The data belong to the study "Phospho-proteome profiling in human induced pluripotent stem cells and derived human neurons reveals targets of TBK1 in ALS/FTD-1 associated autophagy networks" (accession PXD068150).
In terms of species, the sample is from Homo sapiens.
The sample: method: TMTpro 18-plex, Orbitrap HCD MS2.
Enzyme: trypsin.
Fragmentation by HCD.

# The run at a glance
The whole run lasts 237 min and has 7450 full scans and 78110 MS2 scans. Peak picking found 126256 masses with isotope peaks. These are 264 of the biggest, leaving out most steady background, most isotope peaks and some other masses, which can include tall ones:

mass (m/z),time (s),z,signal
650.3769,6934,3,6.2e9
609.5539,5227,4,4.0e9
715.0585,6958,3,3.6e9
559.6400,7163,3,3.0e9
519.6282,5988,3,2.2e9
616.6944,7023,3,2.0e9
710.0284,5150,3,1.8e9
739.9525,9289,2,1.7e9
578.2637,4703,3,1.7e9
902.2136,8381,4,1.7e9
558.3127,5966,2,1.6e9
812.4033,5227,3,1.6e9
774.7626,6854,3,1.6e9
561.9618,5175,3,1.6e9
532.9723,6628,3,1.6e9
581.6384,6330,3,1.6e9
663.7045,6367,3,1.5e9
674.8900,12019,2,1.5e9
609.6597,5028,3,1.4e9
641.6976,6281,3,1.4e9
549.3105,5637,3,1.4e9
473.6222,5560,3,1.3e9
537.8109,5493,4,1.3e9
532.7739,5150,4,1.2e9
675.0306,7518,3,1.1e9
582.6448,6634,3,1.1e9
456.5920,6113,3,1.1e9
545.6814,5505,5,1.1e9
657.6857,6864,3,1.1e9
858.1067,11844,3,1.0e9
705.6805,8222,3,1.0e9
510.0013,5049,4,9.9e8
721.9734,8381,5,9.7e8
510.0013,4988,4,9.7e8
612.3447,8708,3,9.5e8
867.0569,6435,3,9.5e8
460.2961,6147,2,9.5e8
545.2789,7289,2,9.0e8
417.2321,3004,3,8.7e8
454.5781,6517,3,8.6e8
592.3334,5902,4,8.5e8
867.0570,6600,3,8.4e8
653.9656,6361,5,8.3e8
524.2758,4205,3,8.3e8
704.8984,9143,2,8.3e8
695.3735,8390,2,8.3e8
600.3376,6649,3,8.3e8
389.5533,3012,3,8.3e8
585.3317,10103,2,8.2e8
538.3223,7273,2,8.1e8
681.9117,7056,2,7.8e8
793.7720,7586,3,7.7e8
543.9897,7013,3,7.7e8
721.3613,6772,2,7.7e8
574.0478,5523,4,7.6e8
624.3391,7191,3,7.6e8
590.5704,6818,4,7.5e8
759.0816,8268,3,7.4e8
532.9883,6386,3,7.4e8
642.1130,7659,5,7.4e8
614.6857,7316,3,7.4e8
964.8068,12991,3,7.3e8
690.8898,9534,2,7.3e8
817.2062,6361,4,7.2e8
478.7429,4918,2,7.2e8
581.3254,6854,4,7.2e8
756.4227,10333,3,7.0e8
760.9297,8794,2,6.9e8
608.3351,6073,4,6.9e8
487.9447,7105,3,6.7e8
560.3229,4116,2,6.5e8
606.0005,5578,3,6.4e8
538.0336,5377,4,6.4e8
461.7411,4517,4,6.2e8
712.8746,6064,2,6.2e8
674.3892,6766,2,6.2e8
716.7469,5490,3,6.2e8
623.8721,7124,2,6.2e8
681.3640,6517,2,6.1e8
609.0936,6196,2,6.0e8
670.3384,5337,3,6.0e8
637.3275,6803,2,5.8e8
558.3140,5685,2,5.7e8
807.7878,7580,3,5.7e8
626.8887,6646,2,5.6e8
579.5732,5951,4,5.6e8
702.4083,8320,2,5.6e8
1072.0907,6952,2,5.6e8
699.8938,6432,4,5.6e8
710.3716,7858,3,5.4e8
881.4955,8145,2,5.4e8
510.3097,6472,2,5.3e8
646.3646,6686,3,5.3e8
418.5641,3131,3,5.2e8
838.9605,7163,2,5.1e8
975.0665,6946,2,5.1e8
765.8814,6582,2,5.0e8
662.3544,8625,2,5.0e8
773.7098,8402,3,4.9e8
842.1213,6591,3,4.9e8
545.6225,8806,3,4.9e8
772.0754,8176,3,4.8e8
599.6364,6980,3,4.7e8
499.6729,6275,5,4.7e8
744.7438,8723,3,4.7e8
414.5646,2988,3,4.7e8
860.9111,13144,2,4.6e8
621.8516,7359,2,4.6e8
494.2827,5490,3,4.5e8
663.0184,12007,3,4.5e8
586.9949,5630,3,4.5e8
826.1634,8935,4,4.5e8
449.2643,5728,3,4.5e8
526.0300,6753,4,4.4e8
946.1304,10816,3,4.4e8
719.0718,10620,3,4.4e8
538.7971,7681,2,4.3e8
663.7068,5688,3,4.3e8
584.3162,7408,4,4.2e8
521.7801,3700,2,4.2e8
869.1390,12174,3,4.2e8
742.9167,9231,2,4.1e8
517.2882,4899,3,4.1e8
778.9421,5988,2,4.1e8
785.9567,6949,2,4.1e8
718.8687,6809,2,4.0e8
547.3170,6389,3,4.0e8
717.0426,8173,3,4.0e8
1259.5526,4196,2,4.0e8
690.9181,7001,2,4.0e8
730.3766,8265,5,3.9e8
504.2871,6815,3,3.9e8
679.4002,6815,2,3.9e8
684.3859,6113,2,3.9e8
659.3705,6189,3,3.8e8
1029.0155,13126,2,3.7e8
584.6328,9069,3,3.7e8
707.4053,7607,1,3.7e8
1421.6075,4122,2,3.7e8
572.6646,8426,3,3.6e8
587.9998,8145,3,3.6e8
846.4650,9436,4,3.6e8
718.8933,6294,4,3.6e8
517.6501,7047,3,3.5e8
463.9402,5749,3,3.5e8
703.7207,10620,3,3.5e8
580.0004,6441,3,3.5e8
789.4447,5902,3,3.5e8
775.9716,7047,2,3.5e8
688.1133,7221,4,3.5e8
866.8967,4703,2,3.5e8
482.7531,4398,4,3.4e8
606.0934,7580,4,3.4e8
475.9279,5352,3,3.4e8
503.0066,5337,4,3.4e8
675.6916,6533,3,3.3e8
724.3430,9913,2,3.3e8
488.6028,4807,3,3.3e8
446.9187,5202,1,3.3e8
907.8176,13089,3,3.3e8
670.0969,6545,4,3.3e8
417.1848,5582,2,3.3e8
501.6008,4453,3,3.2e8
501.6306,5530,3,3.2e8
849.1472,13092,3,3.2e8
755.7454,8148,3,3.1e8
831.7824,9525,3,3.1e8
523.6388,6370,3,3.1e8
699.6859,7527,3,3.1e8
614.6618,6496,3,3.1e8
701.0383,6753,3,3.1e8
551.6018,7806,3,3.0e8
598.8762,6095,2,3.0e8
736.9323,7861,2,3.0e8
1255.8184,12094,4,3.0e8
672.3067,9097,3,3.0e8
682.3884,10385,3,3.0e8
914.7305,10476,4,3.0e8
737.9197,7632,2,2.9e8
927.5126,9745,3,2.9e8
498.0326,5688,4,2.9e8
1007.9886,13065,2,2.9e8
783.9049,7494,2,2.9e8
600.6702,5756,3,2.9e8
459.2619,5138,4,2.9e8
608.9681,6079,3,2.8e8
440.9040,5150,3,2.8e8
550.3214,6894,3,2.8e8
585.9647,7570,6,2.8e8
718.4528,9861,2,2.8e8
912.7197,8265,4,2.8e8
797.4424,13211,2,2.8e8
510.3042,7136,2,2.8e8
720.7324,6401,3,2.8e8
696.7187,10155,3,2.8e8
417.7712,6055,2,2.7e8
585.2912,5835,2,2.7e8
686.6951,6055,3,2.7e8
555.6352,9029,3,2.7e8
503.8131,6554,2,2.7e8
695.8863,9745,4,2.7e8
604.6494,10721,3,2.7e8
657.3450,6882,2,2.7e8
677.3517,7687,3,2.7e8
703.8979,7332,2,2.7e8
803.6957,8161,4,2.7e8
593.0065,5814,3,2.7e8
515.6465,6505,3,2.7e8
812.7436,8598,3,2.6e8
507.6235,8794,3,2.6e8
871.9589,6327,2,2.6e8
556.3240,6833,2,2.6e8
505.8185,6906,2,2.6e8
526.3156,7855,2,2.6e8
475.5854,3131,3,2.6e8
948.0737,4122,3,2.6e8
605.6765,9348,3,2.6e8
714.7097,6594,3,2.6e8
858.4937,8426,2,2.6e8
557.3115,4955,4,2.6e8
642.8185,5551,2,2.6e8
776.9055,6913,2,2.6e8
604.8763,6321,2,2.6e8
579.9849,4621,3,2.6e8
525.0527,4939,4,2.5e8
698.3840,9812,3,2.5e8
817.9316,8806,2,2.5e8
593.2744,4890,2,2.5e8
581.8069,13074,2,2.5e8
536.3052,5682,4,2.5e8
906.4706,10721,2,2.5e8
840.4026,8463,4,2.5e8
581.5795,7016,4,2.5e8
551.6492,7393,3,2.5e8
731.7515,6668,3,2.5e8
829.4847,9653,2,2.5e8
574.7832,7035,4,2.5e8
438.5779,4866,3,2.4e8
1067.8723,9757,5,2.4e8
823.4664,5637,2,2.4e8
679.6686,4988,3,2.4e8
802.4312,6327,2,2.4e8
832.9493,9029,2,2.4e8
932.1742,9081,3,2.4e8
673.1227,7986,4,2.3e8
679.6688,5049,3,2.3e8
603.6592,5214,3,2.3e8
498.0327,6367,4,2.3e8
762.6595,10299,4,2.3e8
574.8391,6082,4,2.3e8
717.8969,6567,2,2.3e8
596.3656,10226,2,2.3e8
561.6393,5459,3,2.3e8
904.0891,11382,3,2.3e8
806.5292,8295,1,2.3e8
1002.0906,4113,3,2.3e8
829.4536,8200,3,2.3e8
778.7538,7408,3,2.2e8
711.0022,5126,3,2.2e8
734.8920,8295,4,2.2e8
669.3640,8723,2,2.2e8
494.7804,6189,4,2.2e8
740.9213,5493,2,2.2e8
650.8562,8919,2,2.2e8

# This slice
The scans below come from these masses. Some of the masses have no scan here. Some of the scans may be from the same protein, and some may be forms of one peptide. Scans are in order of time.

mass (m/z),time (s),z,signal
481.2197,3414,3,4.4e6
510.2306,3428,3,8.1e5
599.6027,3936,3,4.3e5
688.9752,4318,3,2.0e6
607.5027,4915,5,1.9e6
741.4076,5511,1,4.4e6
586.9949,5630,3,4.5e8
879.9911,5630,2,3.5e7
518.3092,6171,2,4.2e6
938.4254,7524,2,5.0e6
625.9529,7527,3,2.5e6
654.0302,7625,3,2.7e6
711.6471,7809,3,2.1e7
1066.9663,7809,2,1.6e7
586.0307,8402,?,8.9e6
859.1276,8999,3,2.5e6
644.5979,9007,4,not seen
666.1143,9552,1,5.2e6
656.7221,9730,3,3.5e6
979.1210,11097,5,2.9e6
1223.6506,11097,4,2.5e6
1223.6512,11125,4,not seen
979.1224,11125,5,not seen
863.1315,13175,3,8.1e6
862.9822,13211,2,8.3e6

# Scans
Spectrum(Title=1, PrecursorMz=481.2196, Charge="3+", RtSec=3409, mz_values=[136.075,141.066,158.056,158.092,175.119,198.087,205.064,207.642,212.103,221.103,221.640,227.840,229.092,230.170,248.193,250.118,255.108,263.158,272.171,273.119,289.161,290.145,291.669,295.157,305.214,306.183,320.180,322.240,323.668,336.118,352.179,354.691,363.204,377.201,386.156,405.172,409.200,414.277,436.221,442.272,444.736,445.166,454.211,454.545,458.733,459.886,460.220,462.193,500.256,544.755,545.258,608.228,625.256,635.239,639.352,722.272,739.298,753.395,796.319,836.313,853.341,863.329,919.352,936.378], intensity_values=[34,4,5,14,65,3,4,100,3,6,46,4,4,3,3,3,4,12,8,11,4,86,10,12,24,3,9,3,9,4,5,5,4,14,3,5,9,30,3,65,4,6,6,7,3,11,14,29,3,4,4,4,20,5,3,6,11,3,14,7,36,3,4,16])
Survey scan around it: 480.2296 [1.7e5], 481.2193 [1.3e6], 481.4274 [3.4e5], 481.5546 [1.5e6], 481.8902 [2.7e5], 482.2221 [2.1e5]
Assigned peaks:
175.119	y1
290.145	y2
405.172	y3
462.193	y4
625.256	y5
739.298	y6
796.319	y7
853.341	y8
442.272	b1
221.640	b1²⁺
295.157	b2²⁺
323.668	b3²⁺
352.179	b4²⁺
409.200	b5²⁺
158.092	y1-NH3
273.119	y2-NH3
445.166	y4-NH3
608.228	y5-NH3
722.272	y6-NH3
836.313	y8-NH3
936.378	y9-CH4SO
639.352	b4-CH4SO
753.395	b5-CH4SO
414.277	a1
459.886	precursor-CH4SO³⁺
205.064	int. M[+15.9949]G
229.092	int. GGN
336.118	int. YGD
136.075	immonium Y
305.214	cleaved tag
460.220	precursor-CH4SO³⁺ 13C
Sequence: [+304.2071]-HM[+15.9949]GGNYGDDR
How sure: very high
From: RNA-binding protein FUS (FUS, P35637)

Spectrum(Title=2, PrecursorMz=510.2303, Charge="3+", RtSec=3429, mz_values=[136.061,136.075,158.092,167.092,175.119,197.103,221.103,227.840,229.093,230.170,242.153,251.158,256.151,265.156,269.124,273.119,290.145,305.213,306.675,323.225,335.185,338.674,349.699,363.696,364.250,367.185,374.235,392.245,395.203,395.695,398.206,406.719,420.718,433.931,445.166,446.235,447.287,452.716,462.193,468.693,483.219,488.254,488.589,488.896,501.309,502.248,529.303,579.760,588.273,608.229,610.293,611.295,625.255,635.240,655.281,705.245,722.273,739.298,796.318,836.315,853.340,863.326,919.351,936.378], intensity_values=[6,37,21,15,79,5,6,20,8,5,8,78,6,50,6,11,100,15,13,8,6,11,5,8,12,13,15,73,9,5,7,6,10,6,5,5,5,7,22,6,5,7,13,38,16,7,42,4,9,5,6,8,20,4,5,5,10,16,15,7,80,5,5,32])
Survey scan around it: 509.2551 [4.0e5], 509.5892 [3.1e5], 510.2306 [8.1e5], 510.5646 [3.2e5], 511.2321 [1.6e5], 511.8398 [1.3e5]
Against scan 1, this peptide measures about 87.03 Da heavier. Recurring here: that scan's y1, y2, y4, y5, y6, y7 and y8. Shifted by that mass, divided by the ion's charge: that scan's b1 to 529.303 (b2 here), b1²⁺ to 265.156 (b2²⁺ here), b2²⁺ to 338.674 (b3²⁺ here), b3²⁺ to 367.185 (b4²⁺ here), b4²⁺ to 395.695 (b5²⁺ here).
Assigned peaks:
175.119	y1
290.145	y2
462.193	y4
625.255	y5
739.298	y6
796.318	y7
853.340	y8
392.245	b1
529.303	b2
265.156	b2²⁺
338.674	b3²⁺
367.185	b4²⁺
395.695	b5²⁺
452.716	b6²⁺
158.092	y1-NH3
273.119	y2-NH3
445.166	y4-NH3
608.229	y5-NH3
722.273	y6-NH3
836.315	y8-NH3
936.378	y9-CH4SO
256.151	b2-H2O²⁺
364.250	a1
501.309	a2
488.896	precursor-CH4SO³⁺
229.093	int. GGN
136.075	immonium Y
305.213	cleaved tag
Sequence: [+304.2071]-SHM[+15.9949]GGNYGDDR
How sure: very high
From: RNA-binding protein FUS (FUS, P35637)

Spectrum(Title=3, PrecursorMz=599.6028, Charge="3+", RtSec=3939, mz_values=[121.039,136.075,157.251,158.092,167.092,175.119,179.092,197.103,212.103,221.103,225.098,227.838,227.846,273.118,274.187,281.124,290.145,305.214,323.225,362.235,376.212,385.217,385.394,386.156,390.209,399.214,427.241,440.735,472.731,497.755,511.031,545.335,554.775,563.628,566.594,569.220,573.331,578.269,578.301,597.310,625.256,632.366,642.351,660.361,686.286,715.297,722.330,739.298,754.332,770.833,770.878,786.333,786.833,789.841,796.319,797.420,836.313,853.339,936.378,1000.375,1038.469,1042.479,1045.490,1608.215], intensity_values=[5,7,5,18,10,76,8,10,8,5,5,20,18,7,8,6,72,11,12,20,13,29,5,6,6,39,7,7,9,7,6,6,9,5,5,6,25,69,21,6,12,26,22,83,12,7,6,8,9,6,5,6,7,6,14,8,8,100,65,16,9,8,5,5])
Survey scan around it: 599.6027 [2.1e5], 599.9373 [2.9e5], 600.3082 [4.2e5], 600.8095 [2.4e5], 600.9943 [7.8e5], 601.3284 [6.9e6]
Relative to scan 2, this peptide measures about 268.12 Da heavier. The peaks in common include that scan's y1, y2, y5, y6, y7 and y8. Moved by the same mass, divided by the ion's charge: scan 2's b1 to 660.361 (b5 here), b2 to 797.420 (b6 here), b2²⁺ to 399.214 (b6²⁺ here), b3²⁺ to 472.731 (b7²⁺ here).
Assigned peaks:
175.119	y1
290.145	y2
625.256	y5
739.298	y6
796.319	y7
853.339	y8
1000.375	y9
569.220	y10²⁺
362.235	b1
573.331	b4
660.361	b5
797.420	b6
399.214	b6²⁺
472.731	b7²⁺
754.332	b13²⁺
158.092	y1-NH3
273.118	y2-NH3
836.313	y8-NH3
936.378	y9-CH4SO
642.351	b5-H2O
390.209	b6-H2O²⁺
545.335	a4
632.366	a5
578.269	precursor-CH4SO³⁺
197.103	int. SH-CO
212.103	int. PGG
225.098	int. SH
136.075	immonium Y
305.214	cleaved tag
Sequence: [+304.2071]-GPGGSHM[+15.9949]GGNYGDDR
How sure: very high
From: RNA-binding protein FUS (FUS, P35637)

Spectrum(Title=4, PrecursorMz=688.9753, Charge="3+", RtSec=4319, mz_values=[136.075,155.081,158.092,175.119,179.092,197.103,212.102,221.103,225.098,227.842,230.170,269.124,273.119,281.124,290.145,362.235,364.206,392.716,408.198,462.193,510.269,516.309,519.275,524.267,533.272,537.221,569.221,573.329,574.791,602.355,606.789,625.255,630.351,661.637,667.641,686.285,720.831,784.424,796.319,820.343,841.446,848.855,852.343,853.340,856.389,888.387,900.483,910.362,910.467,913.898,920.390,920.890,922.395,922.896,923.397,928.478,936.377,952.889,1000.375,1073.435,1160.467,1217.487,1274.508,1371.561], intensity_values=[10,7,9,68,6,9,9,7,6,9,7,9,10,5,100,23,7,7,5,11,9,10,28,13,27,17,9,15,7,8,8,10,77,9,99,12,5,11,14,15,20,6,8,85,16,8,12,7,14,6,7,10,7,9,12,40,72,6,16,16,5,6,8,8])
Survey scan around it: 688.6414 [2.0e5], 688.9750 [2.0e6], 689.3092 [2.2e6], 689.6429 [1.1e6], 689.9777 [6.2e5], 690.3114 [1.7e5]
Compared with scan 3, this peptide measures about 268.12 Da heavier. The peaks in common include that scan's b4, y1, y2, y5, y7, y8, y9 and y10²⁺. Shifted by that mass, divided by the ion's charge: that scan's b5 to 928.478 (b9 here), b6²⁺ to 533.272 (b10²⁺ here), b7²⁺ to 606.789 (b11²⁺ here), b13²⁺ to 888.387 (b17²⁺ here).
Assigned peaks:
175.119	y1
290.145	y2
462.193	y4
625.255	y5
796.319	y7
853.340	y8
1000.375	y9
569.221	y10²⁺
852.343	y18²⁺
362.235	b1
516.309	b3
573.329	b4
630.351	b5
784.424	b7
841.446	b8
928.478	b9
533.272	b10²⁺
606.789	b11²⁺
720.831	b14²⁺
888.387	b17²⁺
158.092	y1-NH3
273.119	y2-NH3
936.377	y9-CH4SO
1073.435	y10-CH4SO
537.221	y10-CH4SO²⁺
1160.467	y11-CH4SO
1217.487	y12-CH4SO
1274.508	y13-CH4SO
1371.561	y14-CH4SO
820.343	y18-CH4SO²⁺
910.467	b9-H2O
524.267	b10-H2O²⁺
602.355	a5
900.483	a9
667.641	precursor-CH4SO³⁺
155.081	int. PG
197.103	int. SH-CO
212.102	int. PGG
225.098	int. SH
269.124	int. PGGG
136.075	immonium Y
Sequence: [+304.2071]-GPGGGPGGSHM[+15.9949]GGNYGDDR
How sure: very high
From: RNA-binding protein FUS (FUS, P35637)

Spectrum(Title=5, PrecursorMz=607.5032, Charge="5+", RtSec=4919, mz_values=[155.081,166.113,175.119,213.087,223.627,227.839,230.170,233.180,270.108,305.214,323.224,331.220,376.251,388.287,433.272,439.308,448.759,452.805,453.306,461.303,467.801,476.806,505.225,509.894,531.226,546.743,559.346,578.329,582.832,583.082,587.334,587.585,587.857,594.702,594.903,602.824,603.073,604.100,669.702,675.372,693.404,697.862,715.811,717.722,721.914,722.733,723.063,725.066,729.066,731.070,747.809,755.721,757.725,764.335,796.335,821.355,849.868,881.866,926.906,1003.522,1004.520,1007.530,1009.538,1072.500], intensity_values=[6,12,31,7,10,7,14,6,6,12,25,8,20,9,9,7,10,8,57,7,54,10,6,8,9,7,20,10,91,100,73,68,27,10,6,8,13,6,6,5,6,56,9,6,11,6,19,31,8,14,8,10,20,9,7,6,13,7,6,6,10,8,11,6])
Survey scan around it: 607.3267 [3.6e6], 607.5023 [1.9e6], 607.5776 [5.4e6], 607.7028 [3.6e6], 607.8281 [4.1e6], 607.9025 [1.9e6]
Assigned peaks:
175.119	y1
331.220	y2
166.113	y2²⁺
223.627	y3²⁺
505.225	y9²⁺
747.809	y14²⁺
796.335	y15²⁺
531.226	y15³⁺
881.866	y18²⁺
376.251	b1
453.306	b3²⁺
559.346	b5²⁺
587.857	b6²⁺
693.404	b9²⁺
721.914	b10²⁺
764.335	y6-NH3
715.811	y14-CH4SO²⁺
849.868	y18-CH4SO²⁺
1004.520	b16-NH3²⁺
594.702	precursor-CH4SO⁵⁺
604.100	precursor-NH3⁵⁺
270.108	int. PDG
305.214	cleaved tag
594.903	precursor-CH4SO⁵⁺ 13C
Sequence: [+304.2071]-APK[+304.2071]PDGPGGGPGGSHM[+15.9949]GGNYGDDRR
How sure: very high
From: RNA-binding protein FUS (FUS, P35637)

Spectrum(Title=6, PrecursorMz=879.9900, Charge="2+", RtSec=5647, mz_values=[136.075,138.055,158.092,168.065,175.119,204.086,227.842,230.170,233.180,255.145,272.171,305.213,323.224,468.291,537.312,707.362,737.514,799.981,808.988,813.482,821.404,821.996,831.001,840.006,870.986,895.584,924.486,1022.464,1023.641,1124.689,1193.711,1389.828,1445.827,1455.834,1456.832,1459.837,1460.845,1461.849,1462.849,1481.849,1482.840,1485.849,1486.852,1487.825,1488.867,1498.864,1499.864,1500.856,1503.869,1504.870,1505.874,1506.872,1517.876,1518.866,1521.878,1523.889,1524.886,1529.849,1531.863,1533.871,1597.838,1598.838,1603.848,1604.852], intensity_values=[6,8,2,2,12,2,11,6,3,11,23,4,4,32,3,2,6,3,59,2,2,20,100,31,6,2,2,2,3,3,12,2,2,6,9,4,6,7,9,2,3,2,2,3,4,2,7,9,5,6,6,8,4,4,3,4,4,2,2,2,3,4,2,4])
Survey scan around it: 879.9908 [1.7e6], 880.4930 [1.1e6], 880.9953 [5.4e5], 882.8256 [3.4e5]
Assigned peaks:
175.119	y1
272.171	y2
468.291	y4
1022.464	y9
737.514	b1
895.584	b3
1023.641	b4
1124.689	b5
158.092	y1-NH3
255.145	y2-NH3
537.312	y5-H3PO4
924.486	y9-H3PO4
1193.711	b6-H3PO4
1389.828	b8-H3PO4
831.001	precursor-H3PO4²⁺
870.986	precursor-H2O²⁺
305.213	cleaved tag
Sequence: [+304.2071]-K[+304.2071]GTQTS[+79.9663]PVPR
How sure: very high
From: Zinc finger protein 423 (ZNF423, Q2M1K9)

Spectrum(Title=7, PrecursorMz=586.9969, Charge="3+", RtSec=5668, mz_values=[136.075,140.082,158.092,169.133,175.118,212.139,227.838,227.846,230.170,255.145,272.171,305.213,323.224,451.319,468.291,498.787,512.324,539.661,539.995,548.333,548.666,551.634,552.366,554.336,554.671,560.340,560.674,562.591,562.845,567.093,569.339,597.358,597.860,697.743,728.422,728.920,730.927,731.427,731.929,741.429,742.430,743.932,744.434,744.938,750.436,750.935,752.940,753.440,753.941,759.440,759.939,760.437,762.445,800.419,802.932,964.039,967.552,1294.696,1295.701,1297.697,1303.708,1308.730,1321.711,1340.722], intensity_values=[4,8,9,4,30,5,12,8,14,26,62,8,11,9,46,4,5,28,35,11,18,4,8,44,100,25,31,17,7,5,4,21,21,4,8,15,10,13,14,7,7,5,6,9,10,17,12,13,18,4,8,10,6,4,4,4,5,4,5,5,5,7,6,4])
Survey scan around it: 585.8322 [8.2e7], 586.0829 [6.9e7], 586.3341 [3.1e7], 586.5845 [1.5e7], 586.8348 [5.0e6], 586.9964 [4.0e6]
Same neutral mass as scan 6, at another charge and at about the same time. Shared peaks include scan 6's y1, y2 and y4.
Assigned peaks:
175.118	y1
272.171	y2
468.291	y4
512.324	b4²⁺
562.845	b5²⁺
158.092	y1-NH3
255.145	y2-NH3
597.358	b6-H3PO4²⁺
554.336	precursor-H3PO4³⁺
305.213	cleaved tag
597.860	b6-H3PO4²⁺ 13C
Sequence: [+304.2071]-K[+304.2071]GTQTS[+79.9663]PVPR
How sure: very high
From: Zinc finger protein 423 (ZNF423, Q2M1K9)

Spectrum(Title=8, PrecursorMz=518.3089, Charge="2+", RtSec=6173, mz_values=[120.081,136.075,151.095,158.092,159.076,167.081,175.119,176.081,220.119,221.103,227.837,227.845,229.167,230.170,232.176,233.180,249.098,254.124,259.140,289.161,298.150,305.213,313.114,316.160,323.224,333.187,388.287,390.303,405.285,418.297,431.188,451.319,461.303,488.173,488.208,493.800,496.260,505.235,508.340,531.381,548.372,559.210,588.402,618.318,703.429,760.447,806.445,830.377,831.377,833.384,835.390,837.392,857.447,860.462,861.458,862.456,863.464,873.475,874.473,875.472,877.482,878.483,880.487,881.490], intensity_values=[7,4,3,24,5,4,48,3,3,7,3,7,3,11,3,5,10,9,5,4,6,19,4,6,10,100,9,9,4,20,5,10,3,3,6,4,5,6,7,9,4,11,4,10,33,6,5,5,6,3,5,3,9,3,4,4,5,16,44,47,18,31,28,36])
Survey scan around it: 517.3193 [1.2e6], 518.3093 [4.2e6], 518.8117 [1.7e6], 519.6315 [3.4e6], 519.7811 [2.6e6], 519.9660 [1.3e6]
Assigned peaks:
175.119	y1
333.187	y3
505.235	y5
618.318	y6
418.297	b1
531.381	b2
588.402	b3
703.429	b4
760.447	b5
158.092	y1-NH3
259.140	y2-NH3
316.160	y3-NH3
431.188	y4-NH3
488.208	y5-NH3
390.303	a1
305.213	cleaved tag
Sequence: [+304.2071]-IIGDGTR
How sure: very high
From: Ribonucleases P/MRP protein subunit POP1 (POP1, Q99575)

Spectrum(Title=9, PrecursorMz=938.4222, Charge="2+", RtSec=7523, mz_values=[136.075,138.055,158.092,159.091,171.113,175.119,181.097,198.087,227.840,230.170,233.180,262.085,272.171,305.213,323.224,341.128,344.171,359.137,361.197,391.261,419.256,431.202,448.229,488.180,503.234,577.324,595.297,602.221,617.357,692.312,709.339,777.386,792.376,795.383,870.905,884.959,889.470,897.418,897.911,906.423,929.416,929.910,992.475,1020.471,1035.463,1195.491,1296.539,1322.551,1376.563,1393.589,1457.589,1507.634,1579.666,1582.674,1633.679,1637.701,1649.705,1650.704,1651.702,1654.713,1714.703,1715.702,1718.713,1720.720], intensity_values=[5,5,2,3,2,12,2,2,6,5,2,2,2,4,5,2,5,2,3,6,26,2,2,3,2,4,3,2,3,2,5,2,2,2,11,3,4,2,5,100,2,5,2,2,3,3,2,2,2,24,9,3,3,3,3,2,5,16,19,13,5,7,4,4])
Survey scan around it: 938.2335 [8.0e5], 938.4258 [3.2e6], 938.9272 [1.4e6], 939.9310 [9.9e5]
Assigned peaks:
175.119	y1
361.197	y2
448.229	y3
595.297	y4
709.339	y5
1457.589	y11
419.256	b1
617.357	b3
777.386	b4
906.423	b5
1020.471	b6
158.092	y1-NH3
344.171	y2-NH3
431.202	y3-NH3
692.312	y5-NH3
792.376	y6-CH4SO
1035.463	y8-CH4SO
1195.491	y9-CH4SO
1296.539	y10-CH4SO
1393.589	y11-CH4SO
391.261	a1
992.475	a6
929.416	precursor-H2O²⁺
929.910	precursor-NH3²⁺
262.085	int. TC[+57.0215]
341.128	int. PTC[+57.0215]-H2O
359.137	int. PTC[+57.0215]
488.180	int. PTC[+57.0215]E
602.221	int. PTC[+57.0215]EN
159.091	immonium W
305.213	cleaved tag
Sequence: [+304.2071]-NPTC[+57.0215]ENM[+15.9949]NFSWR
How sure: very high
From: RNA-binding protein FUS (FUS, P35637)

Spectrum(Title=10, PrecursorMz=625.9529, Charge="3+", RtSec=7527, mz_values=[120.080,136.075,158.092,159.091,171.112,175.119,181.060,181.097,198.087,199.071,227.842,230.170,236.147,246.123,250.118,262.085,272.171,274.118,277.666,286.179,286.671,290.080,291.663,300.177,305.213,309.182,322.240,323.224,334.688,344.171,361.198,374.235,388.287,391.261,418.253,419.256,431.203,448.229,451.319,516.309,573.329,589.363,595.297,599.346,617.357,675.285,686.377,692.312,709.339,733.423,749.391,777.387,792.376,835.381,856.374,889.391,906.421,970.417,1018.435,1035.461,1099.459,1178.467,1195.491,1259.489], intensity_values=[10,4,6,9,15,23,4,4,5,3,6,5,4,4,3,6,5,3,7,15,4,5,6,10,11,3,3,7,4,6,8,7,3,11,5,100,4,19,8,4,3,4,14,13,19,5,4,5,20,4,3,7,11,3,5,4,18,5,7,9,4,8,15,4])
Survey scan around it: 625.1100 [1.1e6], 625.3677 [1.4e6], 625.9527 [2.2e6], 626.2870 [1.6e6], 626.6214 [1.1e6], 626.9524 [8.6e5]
The same neutral mass as scan 9, in a different charge state and at about the same time. Shared peaks include scan 9's b3, b4, b5, y1, y2, y3, y4 and y5.
Assigned peaks:
175.119	y1
361.198	y2
448.229	y3
595.297	y4
709.339	y5
856.374	y6
970.417	y7
1099.459	y8
1259.489	y9
419.256	b1
516.309	b2
617.357	b3
777.387	b4
906.421	b5
158.092	y1-NH3
344.171	y2-NH3
431.203	y3-NH3
692.312	y5-NH3
792.376	y6-CH4SO
1035.461	y8-CH4SO
1195.491	y9-CH4SO
599.346	b3-H2O
391.261	a1
589.363	a3
749.391	a4
246.123	int. SW-CO
262.085	int. TC[+57.0215]
274.118	int. SW
290.080	int. C[+57.0215]E
120.080	immonium F
159.091	immonium W
305.213	cleaved tag
Sequence: [+304.2071]-NPTC[+57.0215]ENM[+15.9949]NFSWR
How sure: very high
From: RNA-binding protein FUS (FUS, P35637)

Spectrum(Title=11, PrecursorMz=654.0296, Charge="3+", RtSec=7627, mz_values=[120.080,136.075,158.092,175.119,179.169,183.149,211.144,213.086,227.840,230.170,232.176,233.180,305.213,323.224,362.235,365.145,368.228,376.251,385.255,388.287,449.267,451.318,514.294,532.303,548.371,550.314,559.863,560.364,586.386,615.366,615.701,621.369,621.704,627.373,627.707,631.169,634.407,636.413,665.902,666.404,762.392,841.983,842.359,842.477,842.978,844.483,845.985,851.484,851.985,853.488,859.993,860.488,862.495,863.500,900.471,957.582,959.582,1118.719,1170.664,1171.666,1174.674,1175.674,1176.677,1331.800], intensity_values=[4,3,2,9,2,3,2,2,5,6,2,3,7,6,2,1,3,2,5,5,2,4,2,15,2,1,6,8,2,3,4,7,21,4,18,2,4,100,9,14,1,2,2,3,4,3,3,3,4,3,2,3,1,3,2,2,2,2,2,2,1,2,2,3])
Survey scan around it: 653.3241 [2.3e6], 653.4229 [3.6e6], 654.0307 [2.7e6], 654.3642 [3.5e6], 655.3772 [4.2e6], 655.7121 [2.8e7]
Assigned peaks:
175.119	y1
385.255	y3
1118.719	y7
559.863	y7²⁺
665.902	y9²⁺
362.235	b1
449.267	b2
842.359	b5
158.092	y1-NH3
368.228	y3-NH3
532.303	b3-H3PO4
621.369	precursor-H3PO4³⁺
305.213	cleaved tag
560.364	y7²⁺ 13C
Sequence: [+304.2071]-GST[+79.9663]PDSTLK[+304.2071]PLR
How sure: very high
From: Zinc finger protein 423 (ZNF423, Q2M1K9)

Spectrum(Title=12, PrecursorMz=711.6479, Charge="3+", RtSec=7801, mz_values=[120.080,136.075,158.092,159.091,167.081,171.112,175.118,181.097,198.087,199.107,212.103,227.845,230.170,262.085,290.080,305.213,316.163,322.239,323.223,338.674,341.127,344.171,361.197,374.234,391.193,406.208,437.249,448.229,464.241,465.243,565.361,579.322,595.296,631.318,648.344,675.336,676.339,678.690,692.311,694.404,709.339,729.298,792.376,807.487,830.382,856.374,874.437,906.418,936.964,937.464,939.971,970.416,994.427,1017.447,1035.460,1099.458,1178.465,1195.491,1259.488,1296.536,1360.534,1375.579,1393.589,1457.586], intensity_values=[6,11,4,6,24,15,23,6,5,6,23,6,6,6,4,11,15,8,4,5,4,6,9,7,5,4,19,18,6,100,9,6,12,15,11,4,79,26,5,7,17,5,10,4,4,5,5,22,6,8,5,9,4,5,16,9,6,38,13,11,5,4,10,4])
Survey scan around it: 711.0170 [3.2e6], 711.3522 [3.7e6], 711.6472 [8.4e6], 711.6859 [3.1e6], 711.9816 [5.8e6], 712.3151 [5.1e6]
Compared with scan 10, the neutral mass is about 257.09 Da heavier. Shared peaks include that scan's y2, y3, y4, y5, y6, y7, y8 and y9. Moved by the same mass: scan 10's b1 to 676.339 (b3 here), b3 to 874.437 (b5 here).
Assigned peaks:
175.118	y1
361.197	y2
448.229	y3
595.296	y4
709.339	y5
856.374	y6
970.416	y7
1099.458	y8
1259.488	y9
1360.534	y10
1457.586	y11
729.298	y11²⁺
465.243	b1
676.339	b3
874.437	b5
158.092	y1-NH3
344.171	y2-NH3
692.311	y5-NH3
792.376	y6-CH4SO
906.418	y7-CH4SO
1035.460	y8-CH4SO
1195.491	y9-CH4SO
1296.536	y10-CH4SO
1393.589	y11-CH4SO
1017.447	b6-NH3
437.249	a1
648.344	a3
171.112	int. PT-CO
181.097	int. PT-H2O
199.107	int. PT
212.103	int. PN
262.085	int. TC[+57.0215]
290.080	int. C[+57.0215]E
120.080	immonium F
159.091	immonium W
305.213	cleaved tag
Sequence: [+304.2071]-C[+57.0215]PNPTC[+57.0215]ENM[+15.9949]NFSWR
How sure: very high
From: RNA-binding protein FUS (FUS, P35637)

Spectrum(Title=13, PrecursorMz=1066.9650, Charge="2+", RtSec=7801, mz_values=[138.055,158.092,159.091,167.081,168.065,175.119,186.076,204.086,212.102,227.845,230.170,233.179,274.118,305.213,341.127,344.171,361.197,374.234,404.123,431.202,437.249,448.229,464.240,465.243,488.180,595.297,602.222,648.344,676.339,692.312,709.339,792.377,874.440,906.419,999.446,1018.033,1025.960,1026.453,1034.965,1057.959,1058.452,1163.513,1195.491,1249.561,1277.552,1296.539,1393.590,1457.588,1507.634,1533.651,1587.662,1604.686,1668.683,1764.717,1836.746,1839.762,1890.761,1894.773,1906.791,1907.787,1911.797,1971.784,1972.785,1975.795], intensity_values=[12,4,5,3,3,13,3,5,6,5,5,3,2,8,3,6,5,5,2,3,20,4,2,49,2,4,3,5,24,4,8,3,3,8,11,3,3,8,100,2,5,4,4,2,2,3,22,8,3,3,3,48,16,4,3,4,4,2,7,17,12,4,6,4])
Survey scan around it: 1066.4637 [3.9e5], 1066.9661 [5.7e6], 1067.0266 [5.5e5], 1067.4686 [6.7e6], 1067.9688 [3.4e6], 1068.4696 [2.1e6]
Same neutral mass as scan 12, in a different charge state and at about the same time. Shared peaks include scan 12's b3, b5, y1, y2, y3, y4, y5 and y11.
Assigned peaks:
175.119	y1
361.197	y2
448.229	y3
595.297	y4
709.339	y5
1457.588	y11
1668.683	y13
465.243	b1
676.339	b3
874.440	b5
1163.513	b7
1277.552	b8
158.092	y1-NH3
344.171	y2-NH3
431.202	y3-NH3
692.312	y5-NH3
792.377	y6-CH4SO
906.419	y7-CH4SO
1195.491	y9-CH4SO
1296.539	y10-CH4SO
1393.590	y11-CH4SO
1507.634	y12-CH4SO
1604.686	y13-CH4SO
437.249	a1
648.344	a3
1249.561	a8
1034.965	precursor-CH4SO²⁺
1057.959	precursor-H2O²⁺
1058.452	precursor-NH3²⁺
404.123	int. C[+57.0215]EN
488.180	int. PTC[+57.0215]E
602.222	int. PTC[+57.0215]EN
159.091	immonium W
305.213	cleaved tag
Sequence: [+304.2071]-C[+57.0215]PNPTC[+57.0215]ENM[+15.9949]NFSWR
How sure: very high
From: RNA-binding protein FUS (FUS, P35637)

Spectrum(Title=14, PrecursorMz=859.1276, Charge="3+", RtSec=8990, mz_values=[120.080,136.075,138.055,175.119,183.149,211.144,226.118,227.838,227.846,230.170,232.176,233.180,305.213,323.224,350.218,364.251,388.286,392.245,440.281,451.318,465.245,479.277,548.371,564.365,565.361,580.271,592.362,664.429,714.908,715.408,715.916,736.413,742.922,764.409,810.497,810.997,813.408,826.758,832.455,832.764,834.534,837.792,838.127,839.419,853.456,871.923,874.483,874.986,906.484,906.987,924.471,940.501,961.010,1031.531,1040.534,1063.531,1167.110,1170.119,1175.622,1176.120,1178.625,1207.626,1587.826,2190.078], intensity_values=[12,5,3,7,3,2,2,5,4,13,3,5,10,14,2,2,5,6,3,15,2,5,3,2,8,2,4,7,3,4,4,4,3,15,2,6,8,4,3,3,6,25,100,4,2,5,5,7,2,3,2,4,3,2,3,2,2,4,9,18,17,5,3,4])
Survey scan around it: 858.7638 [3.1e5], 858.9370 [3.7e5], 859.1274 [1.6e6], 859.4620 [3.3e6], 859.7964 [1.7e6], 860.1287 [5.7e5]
Assigned peaks:
451.318	y1
565.361	y2
664.429	y3
834.534	y5
715.916	y10²⁺
906.484	y13²⁺
392.245	b1
479.277	b2
592.362	b3
764.409	b5
874.483	y13-CH4SO²⁺
1040.534	y16-NH3²⁺
364.251	a1
564.365	a3
736.413	a5
837.792	precursor-CH4SO³⁺
853.456	precursor-NH3³⁺
120.080	immonium F
305.213	cleaved tag
874.986	y13-CH4SO²⁺ 13C
906.987	y13²⁺ 13C
Sequence: [+304.2071]-SSLGDM[+15.9949]FSPIRDDAVVNK[+304.2071]
How sure: very high
From: Protein NEDD1 (NEDD1, Q8NHV4)

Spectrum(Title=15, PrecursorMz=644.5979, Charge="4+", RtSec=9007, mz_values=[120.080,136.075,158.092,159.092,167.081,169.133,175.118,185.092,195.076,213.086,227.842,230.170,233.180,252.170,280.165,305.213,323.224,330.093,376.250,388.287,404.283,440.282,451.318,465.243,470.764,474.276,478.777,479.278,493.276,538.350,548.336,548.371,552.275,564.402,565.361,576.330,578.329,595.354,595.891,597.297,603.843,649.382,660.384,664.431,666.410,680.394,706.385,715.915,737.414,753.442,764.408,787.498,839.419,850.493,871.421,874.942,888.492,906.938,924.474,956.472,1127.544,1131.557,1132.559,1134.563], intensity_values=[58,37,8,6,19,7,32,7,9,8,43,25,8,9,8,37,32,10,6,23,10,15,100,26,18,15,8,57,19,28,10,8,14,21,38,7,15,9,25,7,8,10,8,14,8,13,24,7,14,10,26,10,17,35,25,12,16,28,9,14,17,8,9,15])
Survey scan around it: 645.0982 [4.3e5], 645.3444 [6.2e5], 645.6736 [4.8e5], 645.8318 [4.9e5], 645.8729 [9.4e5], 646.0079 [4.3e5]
The same neutral mass as scan 14, in a different charge state and at about the same time. Shared peaks include that scan's b2, b5, y1, y2, y3 and y10²⁺.
Assigned peaks:
451.318	y1
565.361	y2
664.431	y3
715.915	y10²⁺
479.278	b2
649.382	b4
764.408	b5
871.421	b13²⁺
906.938	b14²⁺
956.472	b15²⁺
548.336	y2-NH3
597.297	int. PIRDD
120.080	immonium F
305.213	cleaved tag
Sequence: [+304.2071]-SSLGDM[+15.9949]FSPIRDDAVVNK[+304.2071]
How sure: very high
From: Protein NEDD1 (NEDD1, Q8NHV4)

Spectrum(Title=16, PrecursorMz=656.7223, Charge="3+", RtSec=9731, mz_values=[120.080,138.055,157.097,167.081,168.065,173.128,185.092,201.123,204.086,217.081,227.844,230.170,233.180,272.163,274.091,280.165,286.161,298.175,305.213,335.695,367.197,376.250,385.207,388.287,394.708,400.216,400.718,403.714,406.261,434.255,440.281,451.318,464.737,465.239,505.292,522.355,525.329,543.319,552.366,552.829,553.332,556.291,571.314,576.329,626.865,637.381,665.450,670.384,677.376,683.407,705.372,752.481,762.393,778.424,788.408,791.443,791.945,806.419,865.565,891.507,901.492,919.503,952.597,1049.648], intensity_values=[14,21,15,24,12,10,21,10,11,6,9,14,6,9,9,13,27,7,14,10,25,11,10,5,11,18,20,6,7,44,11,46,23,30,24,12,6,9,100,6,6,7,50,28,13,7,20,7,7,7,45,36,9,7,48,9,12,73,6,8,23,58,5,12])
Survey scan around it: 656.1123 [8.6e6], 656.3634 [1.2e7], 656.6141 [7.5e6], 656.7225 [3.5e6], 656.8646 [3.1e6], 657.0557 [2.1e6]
Assigned peaks:
451.318	y1
552.366	y2
665.450	y3
752.481	y4
865.565	y5
952.597	y6
1049.648	y7
525.329	y7²⁺
376.250	b1
505.292	b2
576.329	b3
705.372	b4
806.419	b5
919.503	b6
788.408	b5-H2O
901.492	b6-H2O
677.376	a4
778.424	a5
891.507	a6
157.097	int. PS-CO
167.081	int. PS-H2O
173.128	int. SL-CO
185.092	int. PS
201.123	int. SL
280.165	int. LPS-H2O
298.175	int. LPS
385.207	int. PSLS
305.213	cleaved tag
Sequence: [+304.2071]-AEAETLPSLSITK[+304.2071]
How sure: very high
From: Bifunctional 3'-phosphoadenosine 5'-phosphosulfate synthase 2 (PAPSS2, O95340)

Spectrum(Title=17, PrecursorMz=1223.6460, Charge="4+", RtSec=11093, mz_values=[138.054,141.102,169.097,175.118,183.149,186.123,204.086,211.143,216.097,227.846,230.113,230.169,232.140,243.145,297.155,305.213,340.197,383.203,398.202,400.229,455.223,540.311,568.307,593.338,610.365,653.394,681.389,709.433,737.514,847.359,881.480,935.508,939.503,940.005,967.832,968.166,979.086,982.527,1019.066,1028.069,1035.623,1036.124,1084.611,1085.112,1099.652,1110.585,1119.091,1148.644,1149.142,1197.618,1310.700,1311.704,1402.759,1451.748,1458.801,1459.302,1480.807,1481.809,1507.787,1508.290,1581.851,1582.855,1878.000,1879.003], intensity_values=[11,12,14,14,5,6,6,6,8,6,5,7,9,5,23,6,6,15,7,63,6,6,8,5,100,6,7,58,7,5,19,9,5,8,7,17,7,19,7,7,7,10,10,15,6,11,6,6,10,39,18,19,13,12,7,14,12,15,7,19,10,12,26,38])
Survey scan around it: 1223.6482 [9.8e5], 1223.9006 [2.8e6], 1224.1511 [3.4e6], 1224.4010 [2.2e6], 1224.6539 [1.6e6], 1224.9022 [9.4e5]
Assigned peaks:
175.118	y1
232.140	y2
400.229	y4
610.365	y6
709.433	y7
881.480	y9
982.527	y10
1110.585	y11
1197.618	y12
1310.700	y13
1480.807	y15
1581.851	y16
1878.000	y19
939.503	y19²⁺
737.514	b1
1028.069	b9²⁺
1084.611	b10²⁺
1148.644	b11²⁺
967.832	b16³⁺
1507.787	b17²⁺
383.203	y4-NH3
593.338	y6-NH3
979.086	b9-H3PO4²⁺
1019.066	b9-H2O²⁺
1035.623	b10-H3PO4²⁺
1099.652	b11-H3PO4²⁺
1458.801	b17-H3PO4²⁺
141.102	int. PA-CO
169.097	int. PA
183.149	int. LP-CO
211.143	int. LP
216.097	int. SQ
230.113	int. QT
297.155	int. PAQ
398.202	int. PAQT
455.223	int. PAQTG
568.307	int. PAQTGL
305.213	cleaved tag
940.005	y19²⁺ 13C
968.166	b16³⁺ 13C
1036.124	b10-H3PO4²⁺ 13C
1085.112	b10²⁺ 13C
1149.142	b11²⁺ 13C
1311.704	y13 13C
1459.302	b17-H3PO4²⁺ 13C
1481.809	y15 13C
1508.290	b17²⁺ 13C
1582.855	y16 13C
1879.003	y19 13C
Sequence: [+304.2071]-K[+304.2071]K[+304.2071]S[+79.9663]M[+15.9949]EELTVIQC[+57.0215]TSQELPAQTGLLSQTGDVPLPAGR
How sure: low
Lower-ranked matches: [+304.2071]-K[+304.2071]K[+304.2071]SM[+15.9949]EELT[+79.9663]VIQC[+57.0215]TSQELPAQTGLLSQTGDVPLPAGR - very low
These differ only in where the modification sits.
From: Uncharacterized protein FLJ45252 (Q6ZSR9)

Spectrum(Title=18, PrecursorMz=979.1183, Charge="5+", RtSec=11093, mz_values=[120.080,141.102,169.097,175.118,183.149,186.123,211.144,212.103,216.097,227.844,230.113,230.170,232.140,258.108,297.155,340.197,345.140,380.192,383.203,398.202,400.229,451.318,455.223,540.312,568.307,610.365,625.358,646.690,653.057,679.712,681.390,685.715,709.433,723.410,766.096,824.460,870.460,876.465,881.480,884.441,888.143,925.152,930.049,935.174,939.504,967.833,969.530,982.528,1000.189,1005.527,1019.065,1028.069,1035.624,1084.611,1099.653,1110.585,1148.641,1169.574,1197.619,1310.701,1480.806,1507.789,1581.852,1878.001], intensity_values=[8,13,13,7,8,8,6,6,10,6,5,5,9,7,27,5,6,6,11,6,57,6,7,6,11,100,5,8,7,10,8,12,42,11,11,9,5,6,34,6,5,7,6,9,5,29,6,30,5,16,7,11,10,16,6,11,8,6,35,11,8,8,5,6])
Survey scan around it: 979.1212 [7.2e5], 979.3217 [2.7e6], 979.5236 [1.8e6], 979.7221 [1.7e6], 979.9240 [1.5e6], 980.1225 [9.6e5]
Assigned peaks:
175.118	y1
232.140	y2
400.229	y4
610.365	y6
709.433	y7
824.460	y8
881.480	y9
982.528	y10
1110.585	y11
1197.619	y12
1310.701	y13
1480.806	y15
1581.852	y16
1878.001	y19
939.504	y19²⁺
1028.069	b9²⁺
685.715	b9³⁺
1084.611	b10²⁺
723.410	b10³⁺
1148.641	b11²⁺
766.096	b11³⁺
967.833	b16³⁺
1507.789	b17²⁺
1005.527	b17³⁺
383.203	y4-NH3
969.530	b8-H2O²⁺
1019.065	b9-H2O²⁺
1035.624	b10-H3PO4²⁺
1099.653	b11-H3PO4²⁺
141.102	int. PA-CO
169.097	int. PA
183.149	int. LP-CO
211.144	int. LP
212.103	int. QT-H2O
216.097	int. SQ
230.113	int. QT
258.108	int. QE
297.155	int. PAQ
345.140	int. SQE
398.202	int. PAQT
455.223	int. PAQTG
568.307	int. PAQTGL
Sequence: [+304.2071]-K[+304.2071]K[+304.2071]S[+79.9663]M[+15.9949]EELTVIQC[+57.0215]TSQELPAQTGLLSQTGDVPLPAGR
How sure: low
Lower-ranked matches: [+304.2071]-K[+304.2071]K[+304.2071]SM[+15.9949]EELT[+79.9663]VIQC[+57.0215]TSQELPAQTGLLSQTGDVPLPAGR - low
These differ only in where the modification sits.
From: Uncharacterized protein FLJ45252 (Q6ZSR9)

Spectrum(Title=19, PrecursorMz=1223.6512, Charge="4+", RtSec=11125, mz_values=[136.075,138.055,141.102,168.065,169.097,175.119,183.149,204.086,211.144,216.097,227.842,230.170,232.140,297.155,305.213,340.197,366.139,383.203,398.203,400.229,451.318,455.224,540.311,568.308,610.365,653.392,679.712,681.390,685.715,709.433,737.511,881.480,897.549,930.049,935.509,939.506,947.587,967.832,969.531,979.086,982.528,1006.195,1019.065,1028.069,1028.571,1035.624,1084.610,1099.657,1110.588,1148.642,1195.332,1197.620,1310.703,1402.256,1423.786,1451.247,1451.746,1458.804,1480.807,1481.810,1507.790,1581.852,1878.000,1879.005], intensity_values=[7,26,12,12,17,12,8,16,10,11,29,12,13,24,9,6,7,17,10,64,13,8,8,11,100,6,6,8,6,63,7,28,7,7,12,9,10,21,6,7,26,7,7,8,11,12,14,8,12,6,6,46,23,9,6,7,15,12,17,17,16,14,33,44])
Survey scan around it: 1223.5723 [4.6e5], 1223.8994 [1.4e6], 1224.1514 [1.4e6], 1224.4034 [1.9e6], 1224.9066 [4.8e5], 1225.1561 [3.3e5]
Assigned peaks:
175.119	y1
232.140	y2
400.229	y4
610.365	y6
709.433	y7
881.480	y9
982.528	y10
1110.588	y11
1197.620	y12
1310.703	y13
1423.786	y14
1480.807	y15
1581.852	y16
1878.000	y19
939.506	y19²⁺
737.511	b1
1028.069	b9²⁺
685.715	b9³⁺
1084.610	b10²⁺
1148.642	b11²⁺
1451.247	b16²⁺
967.832	b16³⁺
1507.790	b17²⁺
383.203	y4-NH3
969.531	b8-H2O²⁺
979.086	b9-H3PO4²⁺
1019.065	b9-H2O²⁺
1035.624	b10-H3PO4²⁺
1099.657	b11-H3PO4²⁺
1402.256	b16-H3PO4²⁺
1458.804	b17-H3PO4²⁺
141.102	int. PA-CO
169.097	int. PA
183.149	int. LP-CO
211.144	int. LP
216.097	int. SQ
297.155	int. PAQ
398.203	int. PAQT
455.224	int. PAQTG
568.308	int. PAQTGL
305.213	cleaved tag
1028.571	b9²⁺ 13C
1451.746	b16²⁺ 13C
1481.810	y15 13C
1879.005	y19 13C
Sequence: [+304.2071]-K[+304.2071]K[+304.2071]S[+79.9663]M[+15.9949]EELTVIQC[+57.0215]TSQELPAQTGLLSQTGDVPLPAGR
How sure: low
Lower-ranked matches: [+304.2071]-K[+304.2071]K[+304.2071]SM[+15.9949]EELT[+79.9663]VIQC[+57.0215]TSQELPAQTGLLSQTGDVPLPAGR - very low
These differ only in where the modification sits.
From: Uncharacterized protein FLJ45252 (Q6ZSR9)

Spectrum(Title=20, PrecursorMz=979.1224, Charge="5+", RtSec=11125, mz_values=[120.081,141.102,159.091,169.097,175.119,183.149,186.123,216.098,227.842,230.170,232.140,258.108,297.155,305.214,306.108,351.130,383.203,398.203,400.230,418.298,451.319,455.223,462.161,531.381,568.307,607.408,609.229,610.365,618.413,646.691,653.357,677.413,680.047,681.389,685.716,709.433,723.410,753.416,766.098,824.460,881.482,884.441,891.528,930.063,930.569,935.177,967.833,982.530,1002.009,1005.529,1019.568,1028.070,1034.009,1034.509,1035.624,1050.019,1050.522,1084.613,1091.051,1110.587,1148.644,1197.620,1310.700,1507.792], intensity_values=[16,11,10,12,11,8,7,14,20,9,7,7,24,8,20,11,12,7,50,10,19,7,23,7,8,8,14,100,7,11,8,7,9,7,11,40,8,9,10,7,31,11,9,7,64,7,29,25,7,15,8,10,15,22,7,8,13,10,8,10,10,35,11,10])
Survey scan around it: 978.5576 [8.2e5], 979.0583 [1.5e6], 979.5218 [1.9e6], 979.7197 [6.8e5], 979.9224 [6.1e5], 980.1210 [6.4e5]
Assigned peaks:
175.119	y1
232.140	y2
400.230	y4
610.365	y6
709.433	y7
824.460	y8
881.482	y9
982.530	y10
1110.587	y11
1197.620	y12
1310.700	y13
1028.070	b9²⁺
685.716	b9³⁺
1084.613	b10²⁺
723.410	b10³⁺
1148.644	b11²⁺
766.098	b11³⁺
967.833	b16³⁺
1507.792	b17²⁺
1005.529	b17³⁺
383.203	y4-NH3
1035.624	b10-H3PO4²⁺
141.102	int. PA-CO
169.097	int. PA
216.098	int. SQ
258.108	int. QE
297.155	int. PAQ
398.203	int. PAQT
455.223	int. PAQTG
568.307	int. PAQTGL
305.214	cleaved tag
Sequence: [+304.2071]-K[+304.2071]K[+304.2071]S[+79.9663]M[+15.9949]EELTVIQC[+57.0215]TSQELPAQTGLLSQTGDVPLPAGR
How sure: low
Lower-ranked matches: [+304.2071]-K[+304.2071]K[+304.2071]SM[+15.9949]EELT[+79.9663]VIQC[+57.0215]TSQELPAQTGLLSQTGDVPLPAGR - low
These differ only in where the modification sits.
From: Uncharacterized protein FLJ45252 (Q6ZSR9)

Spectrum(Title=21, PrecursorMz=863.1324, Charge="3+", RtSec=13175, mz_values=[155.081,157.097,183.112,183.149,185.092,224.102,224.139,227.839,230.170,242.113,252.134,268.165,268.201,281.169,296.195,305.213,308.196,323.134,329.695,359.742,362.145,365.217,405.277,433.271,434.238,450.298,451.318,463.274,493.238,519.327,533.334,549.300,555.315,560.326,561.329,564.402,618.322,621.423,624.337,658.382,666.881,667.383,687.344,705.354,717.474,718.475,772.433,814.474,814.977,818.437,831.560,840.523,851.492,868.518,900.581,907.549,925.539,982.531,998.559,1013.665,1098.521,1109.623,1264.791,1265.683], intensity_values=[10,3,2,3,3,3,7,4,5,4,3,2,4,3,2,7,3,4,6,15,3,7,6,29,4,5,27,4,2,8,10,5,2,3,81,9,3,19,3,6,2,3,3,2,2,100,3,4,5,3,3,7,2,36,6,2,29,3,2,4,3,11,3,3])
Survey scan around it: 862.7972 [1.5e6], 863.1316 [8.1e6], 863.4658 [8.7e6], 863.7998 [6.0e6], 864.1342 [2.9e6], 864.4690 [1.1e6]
Assigned peaks:
451.318	y1
564.402	y2
621.423	y3
718.475	y4
359.742	y4²⁺
831.560	y5
998.559	y6
433.271	b1
561.329	b2
658.382	b3
868.518	b5
925.539	b6
1109.623	b8
900.581	y6-H3PO4
1013.665	y7-H3PO4
851.492	b5-NH3
1265.683	b10-H3PO4
405.277	a1
533.334	a2
840.523	a5
155.081	int. GP
157.097	int. PS-CO
185.092	int. PS
224.102	int. GPS-H2O
242.113	int. GPS
268.165	int. PLG
308.196	int. PPL
365.217	int. PPLG
549.300	int. PPLGPS
305.213	cleaved tag
Sequence: [+304.2071]-QQPPLGPSSS[+79.9663]LLS[+79.9663]LPGLK[+304.2071]
How sure: low
Lower-ranked matches: [+304.2071]-QQPPLGPSS[+79.9663]SLLS[+79.9663]LPGLK[+304.2071] - low
These differ only in where the modification sits.
From: TBC1 domain family member 10B (TBC1D10B, Q4KMP7)

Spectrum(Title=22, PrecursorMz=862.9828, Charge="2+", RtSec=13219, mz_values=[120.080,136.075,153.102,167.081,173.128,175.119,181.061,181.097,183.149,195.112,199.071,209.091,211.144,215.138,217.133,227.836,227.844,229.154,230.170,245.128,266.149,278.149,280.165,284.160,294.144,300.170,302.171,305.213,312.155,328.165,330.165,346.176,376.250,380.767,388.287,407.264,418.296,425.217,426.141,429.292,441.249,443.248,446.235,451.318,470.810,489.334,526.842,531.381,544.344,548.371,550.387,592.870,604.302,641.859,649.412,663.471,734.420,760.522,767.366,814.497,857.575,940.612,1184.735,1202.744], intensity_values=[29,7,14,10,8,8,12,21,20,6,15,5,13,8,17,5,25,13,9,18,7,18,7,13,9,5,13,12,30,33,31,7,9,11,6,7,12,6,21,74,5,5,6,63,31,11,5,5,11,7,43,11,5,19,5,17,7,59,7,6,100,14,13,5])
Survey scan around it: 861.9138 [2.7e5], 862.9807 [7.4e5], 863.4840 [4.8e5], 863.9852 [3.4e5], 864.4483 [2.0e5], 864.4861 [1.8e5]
Assigned peaks:
451.318	y1
550.387	y2
663.471	y3
760.522	y4
857.575	y5
641.859	y8²⁺
330.165	b3
443.248	b4
940.612	y6-H3PO4
470.810	y6-H3PO4²⁺
544.344	y7-H3PO4²⁺
1184.735	y8-H3PO4
592.870	y8-H3PO4²⁺
649.412	y9-H3PO4²⁺
199.071	b2-H2O
312.155	b3-H2O
302.171	a3
183.149	int. LP-CO
195.112	int. PP
211.144	int. LP
217.133	int. PF-CO
245.128	int. PF
407.264	int. PPIV
426.141	int. PFT[+79.9663]
120.080	immonium F
305.213	cleaved tag
Sequence: [+42.0106]-SSILPFT[+79.9663]PPIVK[+304.2071]
How sure: very high
From: Mothers against decapentaplegic homolog 3 (SMAD3, P84022)

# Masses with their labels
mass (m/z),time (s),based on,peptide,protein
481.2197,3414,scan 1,[+304.2071]-HM[+15.9949]GGNYGDDR,FUS
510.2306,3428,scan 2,[+304.2071]-SHM[+15.9949]GGNYGDDR,FUS
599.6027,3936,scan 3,[+304.2071]-GPGGSHM[+15.9949]GGNYGDDR,FUS
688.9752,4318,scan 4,[+304.2071]-GPGGGPGGSHM[+15.9949]GGNYGDDR,FUS
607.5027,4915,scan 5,[+304.2071]-APK[+304.2071]PDGPGGGPGGSHM[+15.9949]GGNYGDDRR,FUS
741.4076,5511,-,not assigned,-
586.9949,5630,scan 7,[+304.2071]-K[+304.2071]GTQTS[+79.9663]PVPR,ZNF423
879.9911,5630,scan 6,[+304.2071]-K[+304.2071]GTQTS[+79.9663]PVPR,ZNF423
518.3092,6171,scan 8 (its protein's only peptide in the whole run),[+304.2071]-IIGDGTR,POP1 (rests on one peptide)
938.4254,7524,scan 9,[+304.2071]-NPTC[+57.0215]ENM[+15.9949]NFSWR,FUS
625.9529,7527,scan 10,[+304.2071]-NPTC[+57.0215]ENM[+15.9949]NFSWR,FUS
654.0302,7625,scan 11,[+304.2071]-GST[+79.9663]PDSTLK[+304.2071]PLR,ZNF423
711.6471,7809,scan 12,[+304.2071]-C[+57.0215]PNPTC[+57.0215]ENM[+15.9949]NFSWR,FUS
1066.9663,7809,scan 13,[+304.2071]-C[+57.0215]PNPTC[+57.0215]ENM[+15.9949]NFSWR,FUS
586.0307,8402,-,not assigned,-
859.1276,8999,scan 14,[+304.2071]-SSLGDM[+15.9949]FSPIRDDAVVNK[+304.2071],NEDD1
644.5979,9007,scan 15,[+304.2071]-SSLGDM[+15.9949]FSPIRDDAVVNK[+304.2071],NEDD1
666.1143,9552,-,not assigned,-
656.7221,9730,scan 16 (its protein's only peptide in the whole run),[+304.2071]-AEAETLPSLSITK[+304.2071],PAPSS2 (rests on one peptide)
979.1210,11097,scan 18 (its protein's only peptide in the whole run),[+304.2071]-K[+304.2071]K[+304.2071]S[+79.9663]M[+15.9949]EELTVIQC[+57.0215]TSQELPAQTGLLSQTGDVPLPAGR (site uncertain),Uncharacterized protein FLJ45252 (Q6ZSR9) (rests on one peptide)
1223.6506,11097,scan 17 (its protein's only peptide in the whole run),[+304.2071]-K[+304.2071]K[+304.2071]S[+79.9663]M[+15.9949]EELTVIQC[+57.0215]TSQELPAQTGLLSQTGDVPLPAGR (site uncertain),Uncharacterized protein FLJ45252 (Q6ZSR9) (rests on one peptide)
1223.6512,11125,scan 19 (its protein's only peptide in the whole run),[+304.2071]-K[+304.2071]K[+304.2071]S[+79.9663]M[+15.9949]EELTVIQC[+57.0215]TSQELPAQTGLLSQTGDVPLPAGR (site uncertain),Uncharacterized protein FLJ45252 (Q6ZSR9) (rests on one peptide)
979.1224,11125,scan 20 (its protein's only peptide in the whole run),[+304.2071]-K[+304.2071]K[+304.2071]S[+79.9663]M[+15.9949]EELTVIQC[+57.0215]TSQELPAQTGLLSQTGDVPLPAGR (site uncertain),Uncharacterized protein FLJ45252 (Q6ZSR9) (rests on one peptide)
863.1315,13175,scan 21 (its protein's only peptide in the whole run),[+304.2071]-QQPPLGPSSS[+79.9663]LLS[+79.9663]LPGLK[+304.2071] (site uncertain),TBC1D10B (rests on one peptide)
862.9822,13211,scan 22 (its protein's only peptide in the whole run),[+42.0106]-SSILPFT[+79.9663]PPIVK[+304.2071],SMAD3 (rests on one peptide)

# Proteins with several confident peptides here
- Scans 1, 2, 3, 4, 5, 9, 10, 12 and 13: 7 peptides of RNA-binding protein FUS (FUS, P35637). These scans cover residues 428-441 and 449-473 of its 526 residues.
- Scans 6, 7 and 11: 2 peptides of Zinc finger protein 423 (ZNF423, Q2M1K9). These scans cover residues 381-392 and 1155-1164 of its 1284 residues.